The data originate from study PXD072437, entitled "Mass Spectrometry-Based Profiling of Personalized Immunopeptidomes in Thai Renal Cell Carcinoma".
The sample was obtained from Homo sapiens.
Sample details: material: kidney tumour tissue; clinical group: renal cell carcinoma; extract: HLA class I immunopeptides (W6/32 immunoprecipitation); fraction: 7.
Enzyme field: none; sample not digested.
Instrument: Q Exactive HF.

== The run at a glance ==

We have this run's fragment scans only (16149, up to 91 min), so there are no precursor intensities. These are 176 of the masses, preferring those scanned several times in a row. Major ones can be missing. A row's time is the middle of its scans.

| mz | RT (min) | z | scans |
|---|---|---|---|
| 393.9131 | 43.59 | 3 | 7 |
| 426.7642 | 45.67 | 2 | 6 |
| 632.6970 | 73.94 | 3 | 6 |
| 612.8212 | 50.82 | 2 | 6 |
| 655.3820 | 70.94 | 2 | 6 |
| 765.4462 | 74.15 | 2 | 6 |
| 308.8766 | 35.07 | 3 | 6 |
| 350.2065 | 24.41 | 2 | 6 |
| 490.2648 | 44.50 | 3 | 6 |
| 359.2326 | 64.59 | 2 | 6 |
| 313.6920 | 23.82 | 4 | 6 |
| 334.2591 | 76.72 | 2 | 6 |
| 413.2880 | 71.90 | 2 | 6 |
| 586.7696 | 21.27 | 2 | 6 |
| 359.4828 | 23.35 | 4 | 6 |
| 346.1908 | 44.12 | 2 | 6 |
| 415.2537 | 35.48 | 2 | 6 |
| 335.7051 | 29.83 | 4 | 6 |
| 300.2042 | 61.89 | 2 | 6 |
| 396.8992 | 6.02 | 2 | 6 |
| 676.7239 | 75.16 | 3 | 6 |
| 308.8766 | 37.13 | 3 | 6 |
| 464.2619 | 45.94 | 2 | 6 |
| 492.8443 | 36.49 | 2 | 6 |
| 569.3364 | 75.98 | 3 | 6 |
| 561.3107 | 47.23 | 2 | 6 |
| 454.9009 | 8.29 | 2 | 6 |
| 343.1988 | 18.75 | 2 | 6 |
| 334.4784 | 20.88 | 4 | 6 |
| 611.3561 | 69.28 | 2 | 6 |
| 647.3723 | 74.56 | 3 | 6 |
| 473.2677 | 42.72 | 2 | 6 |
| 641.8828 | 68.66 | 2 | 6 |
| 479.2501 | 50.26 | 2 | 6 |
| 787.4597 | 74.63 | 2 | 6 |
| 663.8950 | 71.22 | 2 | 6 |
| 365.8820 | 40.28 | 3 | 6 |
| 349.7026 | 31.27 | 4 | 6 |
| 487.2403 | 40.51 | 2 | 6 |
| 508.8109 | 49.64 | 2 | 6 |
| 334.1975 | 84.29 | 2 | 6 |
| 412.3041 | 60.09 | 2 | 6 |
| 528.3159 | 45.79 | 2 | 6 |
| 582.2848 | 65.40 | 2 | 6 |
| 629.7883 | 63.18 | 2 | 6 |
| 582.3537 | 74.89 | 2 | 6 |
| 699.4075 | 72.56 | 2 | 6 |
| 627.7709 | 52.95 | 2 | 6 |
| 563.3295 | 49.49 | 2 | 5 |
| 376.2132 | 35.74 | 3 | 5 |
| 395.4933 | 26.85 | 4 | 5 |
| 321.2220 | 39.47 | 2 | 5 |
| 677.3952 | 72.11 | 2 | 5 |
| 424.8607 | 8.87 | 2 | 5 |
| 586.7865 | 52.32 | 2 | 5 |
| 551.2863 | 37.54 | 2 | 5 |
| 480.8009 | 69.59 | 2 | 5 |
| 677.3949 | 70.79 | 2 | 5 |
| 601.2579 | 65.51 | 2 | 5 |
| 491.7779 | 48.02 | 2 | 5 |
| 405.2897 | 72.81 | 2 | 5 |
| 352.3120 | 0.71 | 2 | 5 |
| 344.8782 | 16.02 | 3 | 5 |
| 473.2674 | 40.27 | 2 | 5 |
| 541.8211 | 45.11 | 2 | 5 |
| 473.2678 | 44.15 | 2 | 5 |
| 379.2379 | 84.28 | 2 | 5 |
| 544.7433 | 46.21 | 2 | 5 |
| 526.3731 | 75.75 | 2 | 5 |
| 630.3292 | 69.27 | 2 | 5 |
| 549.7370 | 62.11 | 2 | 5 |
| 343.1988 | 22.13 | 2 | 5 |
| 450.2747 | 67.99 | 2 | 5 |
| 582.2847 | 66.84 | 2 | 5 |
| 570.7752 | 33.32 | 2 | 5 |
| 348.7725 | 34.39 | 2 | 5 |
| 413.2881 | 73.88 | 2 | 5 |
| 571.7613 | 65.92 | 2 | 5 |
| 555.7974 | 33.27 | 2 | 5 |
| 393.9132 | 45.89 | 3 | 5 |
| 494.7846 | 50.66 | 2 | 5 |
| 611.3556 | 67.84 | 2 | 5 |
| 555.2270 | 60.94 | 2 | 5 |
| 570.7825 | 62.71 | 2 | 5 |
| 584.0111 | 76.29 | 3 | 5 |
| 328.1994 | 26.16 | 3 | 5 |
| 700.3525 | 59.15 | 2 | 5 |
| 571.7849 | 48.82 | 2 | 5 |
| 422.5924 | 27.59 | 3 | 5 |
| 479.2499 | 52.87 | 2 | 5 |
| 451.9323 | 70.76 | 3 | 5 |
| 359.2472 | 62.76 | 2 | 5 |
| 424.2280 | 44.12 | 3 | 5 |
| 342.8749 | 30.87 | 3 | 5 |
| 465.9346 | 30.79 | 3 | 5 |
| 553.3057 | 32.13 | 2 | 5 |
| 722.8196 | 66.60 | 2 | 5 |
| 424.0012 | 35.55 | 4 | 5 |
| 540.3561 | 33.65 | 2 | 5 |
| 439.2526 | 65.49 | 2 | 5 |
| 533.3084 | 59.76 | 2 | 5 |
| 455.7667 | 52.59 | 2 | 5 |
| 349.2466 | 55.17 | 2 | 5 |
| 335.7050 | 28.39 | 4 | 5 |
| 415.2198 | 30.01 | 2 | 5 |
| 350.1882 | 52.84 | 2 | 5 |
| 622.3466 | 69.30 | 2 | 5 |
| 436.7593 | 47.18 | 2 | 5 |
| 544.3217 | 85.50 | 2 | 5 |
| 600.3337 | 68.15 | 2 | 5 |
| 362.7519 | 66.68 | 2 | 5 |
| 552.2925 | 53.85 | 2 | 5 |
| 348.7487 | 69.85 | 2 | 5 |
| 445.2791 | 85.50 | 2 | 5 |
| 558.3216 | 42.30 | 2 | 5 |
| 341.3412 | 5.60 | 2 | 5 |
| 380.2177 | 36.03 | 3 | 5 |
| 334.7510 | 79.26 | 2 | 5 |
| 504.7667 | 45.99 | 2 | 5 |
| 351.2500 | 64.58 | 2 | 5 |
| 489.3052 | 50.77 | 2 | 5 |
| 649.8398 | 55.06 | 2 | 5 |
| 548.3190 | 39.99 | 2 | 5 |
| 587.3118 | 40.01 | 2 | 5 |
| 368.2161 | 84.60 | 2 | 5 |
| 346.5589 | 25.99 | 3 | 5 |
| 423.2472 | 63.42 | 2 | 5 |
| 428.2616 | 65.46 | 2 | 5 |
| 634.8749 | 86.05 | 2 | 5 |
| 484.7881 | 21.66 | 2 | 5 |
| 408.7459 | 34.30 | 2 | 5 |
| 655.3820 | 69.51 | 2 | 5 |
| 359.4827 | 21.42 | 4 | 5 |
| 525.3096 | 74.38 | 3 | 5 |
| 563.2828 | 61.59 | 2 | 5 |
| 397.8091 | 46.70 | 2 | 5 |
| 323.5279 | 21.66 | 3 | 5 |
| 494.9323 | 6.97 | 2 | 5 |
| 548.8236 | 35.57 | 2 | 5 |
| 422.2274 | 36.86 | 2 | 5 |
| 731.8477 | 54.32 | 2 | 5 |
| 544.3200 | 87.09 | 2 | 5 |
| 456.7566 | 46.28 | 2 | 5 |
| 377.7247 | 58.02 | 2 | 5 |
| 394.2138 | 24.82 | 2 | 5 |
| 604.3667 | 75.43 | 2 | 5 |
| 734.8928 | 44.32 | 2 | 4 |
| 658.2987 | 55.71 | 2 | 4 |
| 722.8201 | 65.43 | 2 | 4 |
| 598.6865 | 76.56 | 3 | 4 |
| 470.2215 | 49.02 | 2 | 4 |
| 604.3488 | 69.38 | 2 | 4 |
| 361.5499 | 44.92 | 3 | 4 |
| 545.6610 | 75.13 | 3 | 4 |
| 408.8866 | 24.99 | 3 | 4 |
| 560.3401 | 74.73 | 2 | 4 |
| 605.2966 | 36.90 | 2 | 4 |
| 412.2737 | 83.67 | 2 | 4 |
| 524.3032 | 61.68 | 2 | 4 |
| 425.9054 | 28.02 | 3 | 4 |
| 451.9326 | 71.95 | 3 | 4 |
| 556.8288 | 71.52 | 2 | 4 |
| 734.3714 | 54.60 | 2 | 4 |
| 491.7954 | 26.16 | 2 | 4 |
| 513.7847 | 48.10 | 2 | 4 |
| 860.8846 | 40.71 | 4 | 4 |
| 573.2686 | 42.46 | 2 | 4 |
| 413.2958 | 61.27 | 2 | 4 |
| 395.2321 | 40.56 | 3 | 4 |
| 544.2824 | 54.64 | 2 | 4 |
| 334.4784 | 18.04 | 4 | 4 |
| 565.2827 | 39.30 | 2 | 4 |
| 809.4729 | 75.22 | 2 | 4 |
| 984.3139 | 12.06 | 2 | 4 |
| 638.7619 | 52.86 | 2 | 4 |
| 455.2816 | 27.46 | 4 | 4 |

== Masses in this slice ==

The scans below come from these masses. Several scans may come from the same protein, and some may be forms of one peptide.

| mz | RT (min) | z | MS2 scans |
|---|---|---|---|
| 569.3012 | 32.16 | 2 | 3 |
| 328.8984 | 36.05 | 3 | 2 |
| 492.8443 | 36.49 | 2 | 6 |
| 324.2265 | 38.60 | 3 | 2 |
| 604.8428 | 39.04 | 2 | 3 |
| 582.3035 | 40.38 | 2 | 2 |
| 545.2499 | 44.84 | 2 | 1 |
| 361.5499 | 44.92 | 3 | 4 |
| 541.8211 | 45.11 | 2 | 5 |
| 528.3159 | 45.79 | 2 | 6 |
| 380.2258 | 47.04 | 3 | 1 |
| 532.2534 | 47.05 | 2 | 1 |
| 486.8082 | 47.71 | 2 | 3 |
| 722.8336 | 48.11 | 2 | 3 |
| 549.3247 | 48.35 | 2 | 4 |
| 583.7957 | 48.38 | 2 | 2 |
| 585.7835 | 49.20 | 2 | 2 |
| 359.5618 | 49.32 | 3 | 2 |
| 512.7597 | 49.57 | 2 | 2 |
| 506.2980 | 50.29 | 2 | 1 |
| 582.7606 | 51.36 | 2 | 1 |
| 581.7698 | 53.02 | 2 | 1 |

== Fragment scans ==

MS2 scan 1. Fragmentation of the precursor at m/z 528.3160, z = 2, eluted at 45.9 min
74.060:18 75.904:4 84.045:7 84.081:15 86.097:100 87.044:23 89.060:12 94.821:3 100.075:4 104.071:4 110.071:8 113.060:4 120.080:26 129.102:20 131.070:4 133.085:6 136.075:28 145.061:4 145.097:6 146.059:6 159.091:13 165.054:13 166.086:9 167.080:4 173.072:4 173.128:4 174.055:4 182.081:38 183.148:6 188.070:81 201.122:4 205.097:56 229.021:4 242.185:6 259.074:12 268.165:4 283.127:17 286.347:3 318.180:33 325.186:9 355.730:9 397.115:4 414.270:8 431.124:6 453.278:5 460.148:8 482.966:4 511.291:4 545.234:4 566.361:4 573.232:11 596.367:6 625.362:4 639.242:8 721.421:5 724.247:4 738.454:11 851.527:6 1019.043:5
Leading candidate: KIIQTPGLW
Confidence in the match: low
Not ruled out: ATLKNPILW (very low); KLNPALTLW (very low)
More than one sequence is compatible with the scan.
Fragment ions, taking the likeliest candidate: imm. T (74.060) | imm. Q-17 (84.045) | imm. K-17 (84.081) | imm. L/I (86.097) | imm. W (159.091) | y1 (205.097) | b2 (242.185) | internal PGL (268.165) | y2 (318.180) | b5-18 (566.361) | b7-17 (721.421) | b7 (738.454) | b8 (851.527)

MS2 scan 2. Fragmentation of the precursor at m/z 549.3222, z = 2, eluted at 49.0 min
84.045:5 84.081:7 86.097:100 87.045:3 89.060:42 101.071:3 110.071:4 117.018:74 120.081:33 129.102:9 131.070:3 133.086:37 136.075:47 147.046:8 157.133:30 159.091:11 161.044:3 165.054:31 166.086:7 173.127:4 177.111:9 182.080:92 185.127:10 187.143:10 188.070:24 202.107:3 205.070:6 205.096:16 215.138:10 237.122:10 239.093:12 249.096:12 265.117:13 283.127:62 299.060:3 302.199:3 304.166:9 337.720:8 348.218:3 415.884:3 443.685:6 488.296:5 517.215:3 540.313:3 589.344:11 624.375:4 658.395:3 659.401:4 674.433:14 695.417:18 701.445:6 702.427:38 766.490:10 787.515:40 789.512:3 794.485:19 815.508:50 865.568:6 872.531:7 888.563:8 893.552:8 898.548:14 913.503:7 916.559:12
Leading candidate: ALFRTIITY
Confidence in the match: very high
Fragment ions: imm. L/I (86.097) | imm. F (120.081) | imm. Y (136.075) | a2 (157.133) | y1 (182.080) | b2 (185.127) | internal TI-28 (187.143) | internal TI (215.138) | y2-18 (265.117) | y2 (283.127) | b4 (488.296) | precursor-18(2+) (540.313) | b5 (589.344) | a6 (674.433) | b6 (702.427) | a7 (787.515) | b7 (815.508) | a8 (888.563) | b8-18 (898.548) | y7 (913.503) | b8 (916.559)

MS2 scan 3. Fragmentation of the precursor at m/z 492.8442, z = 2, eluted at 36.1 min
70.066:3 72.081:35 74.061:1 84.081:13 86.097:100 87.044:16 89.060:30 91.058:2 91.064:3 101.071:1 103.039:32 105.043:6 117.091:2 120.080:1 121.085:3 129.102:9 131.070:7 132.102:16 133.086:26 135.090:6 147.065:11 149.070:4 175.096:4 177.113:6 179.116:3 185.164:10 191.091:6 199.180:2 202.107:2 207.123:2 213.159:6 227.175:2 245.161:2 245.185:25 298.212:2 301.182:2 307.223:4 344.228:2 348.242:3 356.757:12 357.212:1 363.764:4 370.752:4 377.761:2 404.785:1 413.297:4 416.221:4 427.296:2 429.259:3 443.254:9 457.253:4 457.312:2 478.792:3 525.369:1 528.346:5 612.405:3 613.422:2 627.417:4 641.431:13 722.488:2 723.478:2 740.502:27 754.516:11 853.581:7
Leading candidate: KSKALLVLL
Confidence in the match: high
Not ruled out: KIKASVLLI (very low)
More than one sequence is compatible with the scan.
Fragment ions, taking the likeliest candidate: imm. V (72.081) | imm. K-17 (84.081) | imm. L/I (86.097) | y1 (132.102) | internal LV-28 (185.164) | internal LV (213.159) | y2-18 (227.175) | y2 (245.185) | internal ALL (298.212) | b3 (344.228) | b7(2+) (370.752) | b8(2+) (427.296) | b5 (528.346) | b6 (641.431) | b7-18 (722.488) | b7-17 (723.478) | b7 (740.502) | b8 (853.581)

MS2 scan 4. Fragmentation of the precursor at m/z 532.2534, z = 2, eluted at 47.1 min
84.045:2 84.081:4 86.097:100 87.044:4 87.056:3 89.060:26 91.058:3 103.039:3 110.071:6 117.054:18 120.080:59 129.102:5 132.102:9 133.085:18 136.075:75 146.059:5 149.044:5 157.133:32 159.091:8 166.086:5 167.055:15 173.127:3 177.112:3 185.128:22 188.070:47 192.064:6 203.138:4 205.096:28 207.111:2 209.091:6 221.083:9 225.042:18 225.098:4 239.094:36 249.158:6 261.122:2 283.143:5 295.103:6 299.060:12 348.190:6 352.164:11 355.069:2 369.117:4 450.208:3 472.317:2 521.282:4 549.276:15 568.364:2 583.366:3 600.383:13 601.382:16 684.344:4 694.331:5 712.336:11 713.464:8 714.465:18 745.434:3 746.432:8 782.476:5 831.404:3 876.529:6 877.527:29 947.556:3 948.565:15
Leading candidate: HSGPAVYFW
Confidence in the match: very high
Fragment ions: imm. H (110.071) | imm. F (120.080) | imm. Y (136.075) | imm. W (159.091) | y1 (205.096) | b2 (225.098) | y2 (352.164) | b5 (450.208) | a6 (521.282) | b6 (549.276) | a7 (684.344) | b7-18 (694.331) | b7 (712.336)

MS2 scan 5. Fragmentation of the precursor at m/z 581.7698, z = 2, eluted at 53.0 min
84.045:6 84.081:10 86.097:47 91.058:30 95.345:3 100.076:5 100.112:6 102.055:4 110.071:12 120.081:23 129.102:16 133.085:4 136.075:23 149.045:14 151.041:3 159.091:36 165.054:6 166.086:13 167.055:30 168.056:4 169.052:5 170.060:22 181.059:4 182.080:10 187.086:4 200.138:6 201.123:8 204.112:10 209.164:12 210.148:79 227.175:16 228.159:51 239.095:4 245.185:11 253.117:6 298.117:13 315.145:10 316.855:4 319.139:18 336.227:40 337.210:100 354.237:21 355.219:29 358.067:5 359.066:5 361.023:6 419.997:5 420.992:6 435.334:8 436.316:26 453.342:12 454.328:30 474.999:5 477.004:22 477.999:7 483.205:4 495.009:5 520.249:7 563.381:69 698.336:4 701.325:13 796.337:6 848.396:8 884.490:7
Leading candidate: WQFPDGIHY
Confidence in the match: high
Fragment ions: imm. Q-17 (84.045) | imm. L/I (86.097) | imm. H (110.071) | imm. F (120.081) | imm. Y (136.075) | imm. W (159.091) | y1 (182.080) | b2-17 (298.117) | b2 (315.145) | y2 (319.139) | internal PDGIH (520.249) | y6 (701.325) | y7 (848.396)

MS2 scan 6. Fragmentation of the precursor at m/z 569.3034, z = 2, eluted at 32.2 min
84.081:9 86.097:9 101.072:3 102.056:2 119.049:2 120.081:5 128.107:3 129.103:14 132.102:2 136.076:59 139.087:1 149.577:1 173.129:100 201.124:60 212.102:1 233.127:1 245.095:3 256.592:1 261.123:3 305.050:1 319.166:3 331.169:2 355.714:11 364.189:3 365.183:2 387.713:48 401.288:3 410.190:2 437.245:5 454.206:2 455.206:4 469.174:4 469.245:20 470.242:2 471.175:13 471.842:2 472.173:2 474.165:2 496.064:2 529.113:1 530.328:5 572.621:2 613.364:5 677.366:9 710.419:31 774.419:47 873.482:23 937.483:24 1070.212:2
Leading candidate: TVYPM(+15.99)ERLL
Confidence in the match: very high
Fragment ions: imm. L/I (86.097) | imm. E (102.056) | y1 (132.102) | imm. Y (136.076) | a2 (173.129) | b2 (201.124) | internal YP-28 (233.127) | internal PM(+15.99) (245.095) | internal YP (261.123) | y6-64(2+) (355.714) | b3 (364.189) | y6(2+) (387.713) | y3 (401.288) | y7-64(2+) (437.245) | y7(2+) (469.245) | y4 (530.328) | y5-64 (613.364) | y5 (677.366) | y6-64 (710.419) | y6 (774.419) | y7-64 (873.482) | y7 (937.483)

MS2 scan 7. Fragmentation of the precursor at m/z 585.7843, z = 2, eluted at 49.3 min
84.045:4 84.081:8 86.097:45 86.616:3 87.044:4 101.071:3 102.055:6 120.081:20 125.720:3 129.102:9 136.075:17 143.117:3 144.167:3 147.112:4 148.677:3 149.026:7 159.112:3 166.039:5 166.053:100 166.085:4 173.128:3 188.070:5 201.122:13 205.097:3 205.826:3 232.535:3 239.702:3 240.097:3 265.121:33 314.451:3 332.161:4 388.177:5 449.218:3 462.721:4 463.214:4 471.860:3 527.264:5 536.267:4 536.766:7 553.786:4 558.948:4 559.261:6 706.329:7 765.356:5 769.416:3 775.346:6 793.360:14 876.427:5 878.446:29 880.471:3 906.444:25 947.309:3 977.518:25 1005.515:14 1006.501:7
Leading candidate: (-17.03)-QQYRFSIVM(+15.99)
Confidence in the match: very high
Fragment ions: a1 (84.045) | imm. L/I (86.097) | imm. Q (101.071) | y1-64 (102.055) | imm. F (120.081) | imm. Y (136.075) | y1 (166.053) | y2-64 (201.122) | b2 (240.097) | y2 (265.121) | b6-18(2+) (388.177) | precursor-64(2+) (553.786) | b4 (559.261) | b5 (706.329) | b6-18 (775.346) | b6 (793.360) | a7 (878.446) | b7 (906.444) | a8 (977.518) | b8 (1005.515)

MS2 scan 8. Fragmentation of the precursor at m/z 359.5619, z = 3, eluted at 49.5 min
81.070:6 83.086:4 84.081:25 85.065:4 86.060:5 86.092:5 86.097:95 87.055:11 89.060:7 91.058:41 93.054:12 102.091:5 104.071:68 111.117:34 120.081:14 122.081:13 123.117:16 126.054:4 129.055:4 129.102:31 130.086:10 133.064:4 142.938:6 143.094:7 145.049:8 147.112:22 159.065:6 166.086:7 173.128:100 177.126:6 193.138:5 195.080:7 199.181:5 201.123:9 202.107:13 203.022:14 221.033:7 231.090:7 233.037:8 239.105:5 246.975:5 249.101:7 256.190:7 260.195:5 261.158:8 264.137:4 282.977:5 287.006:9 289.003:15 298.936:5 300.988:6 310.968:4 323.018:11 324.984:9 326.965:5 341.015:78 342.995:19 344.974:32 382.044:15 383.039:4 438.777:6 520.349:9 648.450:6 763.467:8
Leading candidate: SLLDKFLIK
Confidence in the match: very high
Fragment ions: imm. K-17 (84.081) | imm. L/I (86.097) | imm. F (120.081) | y1-18 (129.102) | y1-17 (130.086) | y1 (147.112) | a2 (173.128) | b2 (201.123) | y2 (260.195) | y7(2+) (438.777) | y4 (520.349) | y6 (763.467)

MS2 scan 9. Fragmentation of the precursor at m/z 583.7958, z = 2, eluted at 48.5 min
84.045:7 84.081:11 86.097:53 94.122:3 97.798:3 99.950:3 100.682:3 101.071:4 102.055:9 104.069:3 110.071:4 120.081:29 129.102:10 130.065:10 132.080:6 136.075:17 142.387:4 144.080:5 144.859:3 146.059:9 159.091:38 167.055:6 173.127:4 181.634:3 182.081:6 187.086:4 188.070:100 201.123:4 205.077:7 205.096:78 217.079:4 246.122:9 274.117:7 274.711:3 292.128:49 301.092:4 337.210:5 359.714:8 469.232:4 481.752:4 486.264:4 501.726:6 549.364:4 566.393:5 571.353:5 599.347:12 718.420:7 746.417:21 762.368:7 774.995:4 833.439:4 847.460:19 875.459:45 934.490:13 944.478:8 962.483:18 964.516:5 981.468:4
Leading candidate: LSRELFESW
Confidence in the match: very high
Fragment ions: imm. E-18 (84.045) | imm. L/I (86.097) | imm. E (102.055) | imm. F (120.081) | imm. W (159.091) | a2 (173.127) | y1-18 (187.086) | b2 (201.123) | y1 (205.096) | internal ES (217.079) | y2-18 (274.117) | y2 (292.128) | b4-17 (469.232) | b8(2+) (481.752) | b4 (486.264) | a5 (571.353) | b5 (599.347) | a6 (718.420) | b6 (746.417) | a7 (847.460) | b7 (875.459) | a8 (934.490) | b8-18 (944.478) | b8 (962.483)

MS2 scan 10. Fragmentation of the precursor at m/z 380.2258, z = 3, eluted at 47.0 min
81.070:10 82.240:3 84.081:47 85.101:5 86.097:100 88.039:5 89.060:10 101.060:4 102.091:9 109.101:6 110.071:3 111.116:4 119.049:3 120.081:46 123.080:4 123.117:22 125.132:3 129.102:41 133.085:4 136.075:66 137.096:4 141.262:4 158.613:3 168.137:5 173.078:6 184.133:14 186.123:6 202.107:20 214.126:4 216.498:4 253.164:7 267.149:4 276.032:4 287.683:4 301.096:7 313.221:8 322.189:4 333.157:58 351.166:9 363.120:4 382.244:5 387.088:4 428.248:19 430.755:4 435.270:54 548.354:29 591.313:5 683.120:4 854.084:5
Leading candidate: KAIDYIRFL
Confidence in the match: very high
Fragment ions: imm. K-17 (84.081) | imm. L/I (86.097) | imm. D (88.039) | imm. F (120.081) | imm. Y (136.075) | b3 (313.221) | b4 (428.248) | b7(2+) (430.755) | y3 (435.270) | y4 (548.354) | b5 (591.313)

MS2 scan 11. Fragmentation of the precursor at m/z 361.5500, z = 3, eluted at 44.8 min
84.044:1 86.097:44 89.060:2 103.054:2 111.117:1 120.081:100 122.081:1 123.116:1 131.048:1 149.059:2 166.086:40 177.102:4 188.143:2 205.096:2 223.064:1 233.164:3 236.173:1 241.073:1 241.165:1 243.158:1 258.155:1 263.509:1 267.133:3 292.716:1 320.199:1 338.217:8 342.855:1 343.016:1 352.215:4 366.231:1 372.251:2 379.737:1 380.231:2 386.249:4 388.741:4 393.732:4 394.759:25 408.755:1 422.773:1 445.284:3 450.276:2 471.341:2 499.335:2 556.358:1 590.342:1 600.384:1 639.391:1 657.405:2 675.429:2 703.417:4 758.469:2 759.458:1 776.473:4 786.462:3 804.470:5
Leading candidate: RTKIGFITF
Confidence in the match: very high
Fragment ions: imm. L/I (86.097) | imm. F (120.081) | y1 (166.086) | internal GF-28 (177.102) | internal GF (205.096) | b4-18(2+) (241.165) | b2 (258.155) | y2 (267.133) | b6(2+) (352.215) | b3 (386.249) | b7(2+) (408.755) | b8-18(2+) (450.276) | a4 (471.341) | b4 (499.335) | b5 (556.358) | a6 (675.429) | b6 (703.417)

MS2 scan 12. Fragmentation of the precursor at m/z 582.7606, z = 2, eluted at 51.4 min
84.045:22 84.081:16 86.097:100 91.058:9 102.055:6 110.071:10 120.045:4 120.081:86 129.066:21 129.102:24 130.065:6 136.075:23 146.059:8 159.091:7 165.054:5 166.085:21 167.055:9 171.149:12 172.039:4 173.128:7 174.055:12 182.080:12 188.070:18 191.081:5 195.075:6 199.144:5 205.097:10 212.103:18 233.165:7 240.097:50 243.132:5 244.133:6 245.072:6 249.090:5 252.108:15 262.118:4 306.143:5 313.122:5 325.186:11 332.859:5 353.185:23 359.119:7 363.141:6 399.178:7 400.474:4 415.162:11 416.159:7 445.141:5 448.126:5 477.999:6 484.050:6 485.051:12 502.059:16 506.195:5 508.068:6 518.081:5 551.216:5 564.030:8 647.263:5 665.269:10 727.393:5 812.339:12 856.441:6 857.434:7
Leading candidate: (-17.03)-QQLFNHTM(+15.99)F
Confidence in the match: very high
Fragment ions: a1 (84.045) | imm. L/I (86.097) | imm. H (110.071) | imm. F (120.081) | y1 (166.085) | a2 (212.103) | b2 (240.097) | internal TM(+15.99) (249.090) | internal NH (252.108) | internal FN (262.118) | y2 (313.122) | a3 (325.186) | b3 (353.185) | internal FNH (399.178) | y5-18 (647.263) | y5 (665.269) | y6 (812.339)

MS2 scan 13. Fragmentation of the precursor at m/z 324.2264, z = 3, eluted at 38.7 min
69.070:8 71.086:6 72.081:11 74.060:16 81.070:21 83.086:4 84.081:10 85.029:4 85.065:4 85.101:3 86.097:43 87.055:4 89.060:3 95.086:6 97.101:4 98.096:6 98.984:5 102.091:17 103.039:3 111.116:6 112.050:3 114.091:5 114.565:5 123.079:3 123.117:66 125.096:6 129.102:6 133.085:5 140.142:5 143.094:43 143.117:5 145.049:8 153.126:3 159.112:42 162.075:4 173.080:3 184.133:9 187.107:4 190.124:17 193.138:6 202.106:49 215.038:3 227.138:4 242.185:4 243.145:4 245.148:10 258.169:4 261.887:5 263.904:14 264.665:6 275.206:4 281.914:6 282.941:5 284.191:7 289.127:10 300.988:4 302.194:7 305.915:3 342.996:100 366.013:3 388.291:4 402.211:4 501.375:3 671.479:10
Leading candidate: SVLGLLLKK
Confidence in the match: high
Not ruled out: LSVIGLKLK (very low)
More than one sequence is compatible with the scan.
Fragment ions, taking the likeliest candidate: imm. V (72.081) | y1(2+) (74.060) | imm. K-17 (84.081) | imm. L/I (86.097) | y1-18 (129.102) | a2 (159.112) | b2 (187.107) | y2 (275.206) | y3 (388.291) | y4 (501.375) | y6 (671.479)

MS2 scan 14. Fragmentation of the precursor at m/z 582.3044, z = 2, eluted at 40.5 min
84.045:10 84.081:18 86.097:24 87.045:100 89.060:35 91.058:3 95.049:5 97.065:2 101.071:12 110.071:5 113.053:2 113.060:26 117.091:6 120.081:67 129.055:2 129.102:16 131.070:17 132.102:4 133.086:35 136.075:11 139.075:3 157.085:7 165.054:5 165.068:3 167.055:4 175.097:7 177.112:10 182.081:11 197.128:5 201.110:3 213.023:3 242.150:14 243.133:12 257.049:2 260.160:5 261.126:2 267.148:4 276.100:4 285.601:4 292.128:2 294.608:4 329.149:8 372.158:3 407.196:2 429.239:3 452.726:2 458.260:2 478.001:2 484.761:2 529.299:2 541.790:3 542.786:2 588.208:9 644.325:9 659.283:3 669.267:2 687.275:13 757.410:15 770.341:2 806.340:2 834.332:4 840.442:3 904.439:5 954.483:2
Leading candidate: KSLEADLM(+15.99)QL
Confidence in the match: high
Fragment ions: imm. E-18 (84.045) | imm. K-17 (84.081) | imm. L/I (86.097) | imm. Q (101.071) | y1 (132.102) | y2-18 (242.150) | y2-17 (243.133) | y2 (260.160) | y3 (407.196) | b8(2+) (452.726) | b4 (458.260) | b5 (529.299) | b6 (644.325) | b7 (757.410) | b8-64 (840.442) | b8 (904.439)

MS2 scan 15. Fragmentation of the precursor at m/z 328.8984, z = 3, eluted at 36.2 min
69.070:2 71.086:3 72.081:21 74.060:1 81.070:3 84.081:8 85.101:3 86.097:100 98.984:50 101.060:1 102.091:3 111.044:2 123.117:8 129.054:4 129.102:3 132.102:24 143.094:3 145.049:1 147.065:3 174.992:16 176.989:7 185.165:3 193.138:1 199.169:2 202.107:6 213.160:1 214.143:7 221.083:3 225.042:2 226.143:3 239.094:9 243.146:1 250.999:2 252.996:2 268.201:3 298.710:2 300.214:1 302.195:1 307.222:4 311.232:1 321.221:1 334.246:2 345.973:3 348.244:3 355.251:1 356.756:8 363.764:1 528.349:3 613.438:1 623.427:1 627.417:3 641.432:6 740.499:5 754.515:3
Leading candidate: KLKTGLIVL
Confidence in the match: moderate
Fragment ions: imm. V (72.081) | imm. T (74.060) | imm. K-17 (84.081) | imm. L/I (86.097) | y1 (132.102) | y2-18 (213.160) | b6(2+) (321.221) | b5 (528.349) | a6 (613.438) | b6-18 (623.427) | b6 (641.432) | b7 (754.515)

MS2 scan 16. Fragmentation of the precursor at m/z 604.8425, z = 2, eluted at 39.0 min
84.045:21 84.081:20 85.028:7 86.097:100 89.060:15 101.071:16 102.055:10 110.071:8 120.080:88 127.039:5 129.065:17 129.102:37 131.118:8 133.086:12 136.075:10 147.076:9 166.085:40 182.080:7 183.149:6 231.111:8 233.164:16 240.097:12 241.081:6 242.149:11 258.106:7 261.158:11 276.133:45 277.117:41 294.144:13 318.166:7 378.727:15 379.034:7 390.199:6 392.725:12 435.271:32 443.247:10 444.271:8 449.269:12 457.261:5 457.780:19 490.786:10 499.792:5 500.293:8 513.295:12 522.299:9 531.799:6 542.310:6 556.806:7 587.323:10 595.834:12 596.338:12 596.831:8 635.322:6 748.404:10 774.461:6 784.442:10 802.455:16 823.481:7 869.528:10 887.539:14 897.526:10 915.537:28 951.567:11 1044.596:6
Leading candidate: EQKRLFLQF
Confidence in the match: very high
Fragment ions: imm. E-18 (84.045) | imm. K-17 (84.081) | imm. L/I (86.097) | imm. Q (101.071) | a1 (102.055) | imm. F (120.080) | y1 (166.085) | internal LF-28 (233.164) | b2-18 (240.097) | b2-17 (241.081) | internal LQ (242.149) | b2 (258.106) | internal LF (261.158) | y2-18 (276.133) | y2-17 (277.117) | y2 (294.144) | y3-17 (390.199) | b6-18(2+) (392.725) | b7-18(2+) (449.269) | b8-18(2+) (513.295) | b8(2+) (522.299) | y8-17(2+) (531.799) | b4 (542.310) | precursor-18(2+) (595.834) | precursor-18(2+) M+1 (596.338) | a6 (774.461) | b6-18 (784.442) | b6 (802.455) | y6 (823.481) | a7 (887.539) | b7-18 (897.526) | b7 (915.537) | y7 (951.567)

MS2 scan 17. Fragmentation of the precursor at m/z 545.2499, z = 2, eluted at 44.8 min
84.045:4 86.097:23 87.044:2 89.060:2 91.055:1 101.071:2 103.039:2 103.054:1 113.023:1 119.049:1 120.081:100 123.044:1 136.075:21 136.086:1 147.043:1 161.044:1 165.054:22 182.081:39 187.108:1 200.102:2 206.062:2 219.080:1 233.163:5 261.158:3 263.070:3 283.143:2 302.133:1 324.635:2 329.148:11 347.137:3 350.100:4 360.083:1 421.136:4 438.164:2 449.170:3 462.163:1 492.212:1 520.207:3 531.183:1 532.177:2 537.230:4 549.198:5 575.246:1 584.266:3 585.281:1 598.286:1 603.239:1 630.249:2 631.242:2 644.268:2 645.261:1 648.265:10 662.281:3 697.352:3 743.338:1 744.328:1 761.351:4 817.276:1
Leading candidate: VSDM(+15.99)AQLFY
Confidence in the match: very high
Fragment ions: imm. Q-17 (84.045) | imm. L/I (86.097) | imm. Q (101.071) | imm. F (120.081) | imm. Y (136.075) | y1 (182.081) | b2 (187.108) | internal AQ (200.102) | internal M(+15.99)A (219.080) | internal LF-28 (233.163) | internal LF (261.158) | internal DM(+15.99) (263.070) | b3 (302.133) | y2 (329.148) | internal M(+15.99)AQ (347.137) | internal SDM(+15.99) (350.100) | internal SDM(+15.99)A (421.136) | b4 (449.170) | internal DM(+15.99)AQ (462.163) | a5 (492.212) | b5 (520.207) | b6-64 (584.266) | b6-18 (630.249) | b6-17 (631.242) | b6 (648.265) | b7-64 (697.352) | b7-18 (743.338) | b7-17 (744.328) | b7 (761.351)

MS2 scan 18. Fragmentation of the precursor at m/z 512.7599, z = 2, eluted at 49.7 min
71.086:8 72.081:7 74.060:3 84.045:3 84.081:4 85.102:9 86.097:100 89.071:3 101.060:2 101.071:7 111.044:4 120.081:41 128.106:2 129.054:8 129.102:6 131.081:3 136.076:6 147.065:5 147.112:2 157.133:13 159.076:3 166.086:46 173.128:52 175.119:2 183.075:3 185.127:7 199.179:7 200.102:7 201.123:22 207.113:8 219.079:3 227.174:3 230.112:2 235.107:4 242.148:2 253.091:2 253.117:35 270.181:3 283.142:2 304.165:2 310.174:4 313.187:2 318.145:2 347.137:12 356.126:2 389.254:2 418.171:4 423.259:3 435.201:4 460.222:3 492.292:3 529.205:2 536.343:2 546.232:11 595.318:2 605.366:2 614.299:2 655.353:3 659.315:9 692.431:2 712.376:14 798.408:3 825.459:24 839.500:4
Leading candidate: AQM(+15.99)AQILSF
Confidence in the match: very high
Fragment ions: imm. Q-17 (84.045) | imm. L/I (86.097) | imm. Q (101.071) | imm. F (120.081) | y1 (166.086) | internal LS-28 (173.128) | b2-17 (183.075) | internal IL-28 (199.179) | b2 (200.102) | internal LS (201.123) | internal M(+15.99)A (219.079) | internal IL (227.174) | y2-18 (235.107) | internal QI (242.148) | y2 (253.117) | b3-64 (283.142) | internal AQI (313.187) | b3 (347.137) | b4 (418.171) | internal M(+15.99)AQI (460.222) | b5-17 (529.205) | b5 (546.232) | b6-64 (595.318) | b6 (659.315)

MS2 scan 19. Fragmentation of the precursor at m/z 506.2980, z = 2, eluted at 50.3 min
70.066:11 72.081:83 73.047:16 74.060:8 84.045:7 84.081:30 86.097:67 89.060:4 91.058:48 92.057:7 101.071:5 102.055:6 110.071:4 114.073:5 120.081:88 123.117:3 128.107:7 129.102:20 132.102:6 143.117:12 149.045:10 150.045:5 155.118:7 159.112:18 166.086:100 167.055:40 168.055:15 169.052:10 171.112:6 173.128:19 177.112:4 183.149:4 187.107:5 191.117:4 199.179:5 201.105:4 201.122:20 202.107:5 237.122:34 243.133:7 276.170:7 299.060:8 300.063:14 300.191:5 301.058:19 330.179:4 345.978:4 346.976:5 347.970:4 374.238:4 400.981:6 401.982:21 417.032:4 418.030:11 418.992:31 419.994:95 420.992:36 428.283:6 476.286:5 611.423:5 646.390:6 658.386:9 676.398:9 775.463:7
Leading candidate: VTFKSIVAF
Confidence in the match: very high
Fragment ions: imm. V (72.081) | imm. T (74.060) | imm. K-17 (84.081) | imm. L/I (86.097) | imm. F (120.081) | internal VA-28 (143.117) | y1 (166.086) | internal VA (171.112) | a2 (173.128) | b2 (201.122) | y2 (237.122) | internal FK (276.170) | internal SIV (300.191) | b3-18 (330.179) | internal KSIV (428.283) | b4 (476.286) | y6-18 (646.390) | b6-18 (658.386) | b6 (676.398) | b7 (775.463)

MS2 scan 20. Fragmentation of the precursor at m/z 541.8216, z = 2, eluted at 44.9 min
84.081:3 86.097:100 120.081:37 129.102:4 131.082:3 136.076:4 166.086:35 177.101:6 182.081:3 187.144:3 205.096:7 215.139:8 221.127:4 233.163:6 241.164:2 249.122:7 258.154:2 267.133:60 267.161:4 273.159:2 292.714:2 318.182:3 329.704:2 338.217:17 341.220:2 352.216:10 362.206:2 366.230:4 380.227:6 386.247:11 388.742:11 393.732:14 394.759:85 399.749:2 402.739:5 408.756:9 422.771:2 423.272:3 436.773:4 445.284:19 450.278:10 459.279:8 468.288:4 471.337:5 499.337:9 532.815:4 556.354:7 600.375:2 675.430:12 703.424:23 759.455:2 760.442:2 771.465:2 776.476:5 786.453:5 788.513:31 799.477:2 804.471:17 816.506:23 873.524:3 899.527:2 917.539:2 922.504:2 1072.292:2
Same neutral mass as scan 11, in a different charge state and at about the same time. Recurring here: that scan's b3, b4, b5, b6, b6(2+), b7(2+), y1 and y2.
Leading candidate: RTKIGFITF
Confidence in the match: very high
Fragment ions: imm. K-17 (84.081) | imm. L/I (86.097) | imm. F (120.081) | y1 (166.086) | internal GF-28 (177.101) | internal IT-28 (187.144) | internal GF (205.096) | internal IT (215.139) | b4-18(2+) (241.164) | y2-18 (249.122) | b2 (258.154) | y2 (267.133) | internal IGF (318.182) | b6(2+) (352.216) | y3-18 (362.206) | b3 (386.247) | b7-18(2+) (399.749) | b7(2+) (408.756) | b8-18(2+) (450.278) | b8(2+) (459.279) | a4 (471.337) | b4 (499.337) | precursor-18(2+) (532.815) | b5 (556.354) | a6 (675.430) | b6 (703.424) | a7 (788.513) | b7-17 (799.477) | b7 (816.506) | b8 (917.539)

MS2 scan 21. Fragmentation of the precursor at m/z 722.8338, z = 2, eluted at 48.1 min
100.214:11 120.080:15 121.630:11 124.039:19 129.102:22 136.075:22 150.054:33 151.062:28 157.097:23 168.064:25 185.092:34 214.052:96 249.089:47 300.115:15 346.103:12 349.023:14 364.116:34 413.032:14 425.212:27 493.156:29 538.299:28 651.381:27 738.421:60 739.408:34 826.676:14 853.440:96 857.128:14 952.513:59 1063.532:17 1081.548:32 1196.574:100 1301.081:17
Leading candidate: TM(+15.99)DEVDSLLSRY
Confidence in the match: very high
Fragment ions: imm. Y (136.075) | b2-64 (185.092) | b2 (249.089) | b3-64 (300.115) | b3-18 (346.103) | b3 (364.116) | y3 (425.212) | b4 (493.156) | y4 (538.299) | y5 (651.381) | y6 (738.421) | y7 (853.440) | y8 (952.513) | y9-18 (1063.532) | y9 (1081.548) | y10 (1196.574)

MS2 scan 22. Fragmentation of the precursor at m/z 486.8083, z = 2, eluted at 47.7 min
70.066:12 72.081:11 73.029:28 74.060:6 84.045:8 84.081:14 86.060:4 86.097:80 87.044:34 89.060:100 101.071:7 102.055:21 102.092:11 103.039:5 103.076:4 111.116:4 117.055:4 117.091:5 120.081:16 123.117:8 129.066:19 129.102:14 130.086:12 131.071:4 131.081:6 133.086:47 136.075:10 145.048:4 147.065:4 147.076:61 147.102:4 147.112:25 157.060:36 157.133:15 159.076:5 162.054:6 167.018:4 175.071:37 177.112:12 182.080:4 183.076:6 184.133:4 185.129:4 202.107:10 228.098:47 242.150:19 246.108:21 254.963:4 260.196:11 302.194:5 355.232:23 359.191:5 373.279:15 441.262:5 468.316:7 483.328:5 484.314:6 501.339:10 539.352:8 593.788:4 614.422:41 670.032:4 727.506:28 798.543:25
Leading candidate: TGSIIQLIK
Confidence in the match: low
Not ruled out: TGSIQILIK (very low)
Two adjacent residues could be the other way round.
Fragment ions, taking the likeliest candidate: a1 (74.060) | imm. Q-17 (84.045) | imm. K-17 (84.081) | imm. L/I (86.097) | imm. Q (101.071) | y1-18 (129.102) | y1-17 (130.086) | a2 (131.081) | y1 (147.112) | b2 (159.076) | b3-18 (228.098) | b3 (246.108) | y2 (260.196) | internal IIQ (355.232) | b4 (359.191) | y3 (373.279) | internal IIQL (468.316) | y4-18 (483.328) | y4-17 (484.314) | y4 (501.339) | y5 (614.422) | y6 (727.506)

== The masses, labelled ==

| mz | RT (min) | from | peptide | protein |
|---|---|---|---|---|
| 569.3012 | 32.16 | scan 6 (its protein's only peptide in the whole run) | TVYPM(+15.99)ERLL | LIMA1 (rests on one peptide) |
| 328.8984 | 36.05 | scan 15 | KLKTGLIVL (uncertain) | - |
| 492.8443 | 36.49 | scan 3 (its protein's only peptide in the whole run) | KSKALLVLL | WDR11 (rests on one peptide) |
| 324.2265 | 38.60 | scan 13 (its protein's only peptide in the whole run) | SVLGLLLKK | DUSP6 (rests on one peptide) |
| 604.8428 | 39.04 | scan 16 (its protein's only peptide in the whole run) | EQKRLFLQF | UBE3A (rests on one peptide) |
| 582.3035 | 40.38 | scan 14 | KSLEADLM(+15.99)QL | MYH11 |
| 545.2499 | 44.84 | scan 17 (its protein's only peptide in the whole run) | VSDM(+15.99)AQLFY | CYP27A1 (rests on one peptide) |
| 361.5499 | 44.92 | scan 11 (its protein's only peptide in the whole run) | RTKIGFITF | SEC24A (rests on one peptide) |
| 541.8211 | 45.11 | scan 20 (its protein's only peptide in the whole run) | RTKIGFITF | SEC24A (rests on one peptide) |
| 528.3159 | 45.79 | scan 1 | KIIQTPGLW (only a guess) | - |
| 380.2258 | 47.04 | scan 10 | KAIDYIRFL | SREBF1 |
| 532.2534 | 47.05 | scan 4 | HSGPAVYFW | SREBF1 |
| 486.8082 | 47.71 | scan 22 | TGSIIQLIK (uncertain) | - |
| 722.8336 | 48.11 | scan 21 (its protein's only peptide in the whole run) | TM(+15.99)DEVDSLLSRY | ZFYVE26 (rests on one peptide) |
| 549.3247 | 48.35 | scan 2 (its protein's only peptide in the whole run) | ALFRTIITY | GNA11 (or a close relative) (rests on one peptide) |
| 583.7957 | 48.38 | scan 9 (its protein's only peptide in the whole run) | LSRELFESW | CPSF3 (rests on one peptide) |
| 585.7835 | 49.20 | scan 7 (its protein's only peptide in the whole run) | (-17.03)-QQYRFSIVM(+15.99) | INF2 (rests on one peptide) |
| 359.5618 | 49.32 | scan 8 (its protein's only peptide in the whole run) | SLLDKFLIK | YWHAH (rests on one peptide) |
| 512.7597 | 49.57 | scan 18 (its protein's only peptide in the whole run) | AQM(+15.99)AQILSF | SERPINB6 (rests on one peptide) |
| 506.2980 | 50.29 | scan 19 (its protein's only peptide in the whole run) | VTFKSIVAF | PDIA5 (rests on one peptide) |
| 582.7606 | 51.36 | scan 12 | (-17.03)-QQLFNHTM(+15.99)F | MYH11 (or a close relative) |
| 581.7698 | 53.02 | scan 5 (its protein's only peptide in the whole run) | WQFPDGIHY | PRND (rests on one peptide) |

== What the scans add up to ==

- Scans 4 and 10: 2 peptides of Sterol regulatory element-binding protein 1 (SREBF1, P36956). These scans cover residues 365-373 and 575-583 of its 1147 residues.
- Scans 12 and 14: 2 peptides of Myosin-11 (MYH11, P35749). These scans cover residues 484-492 and 1683-1692 of its 1972 residues. 1 of the peptides could also come from a close relative.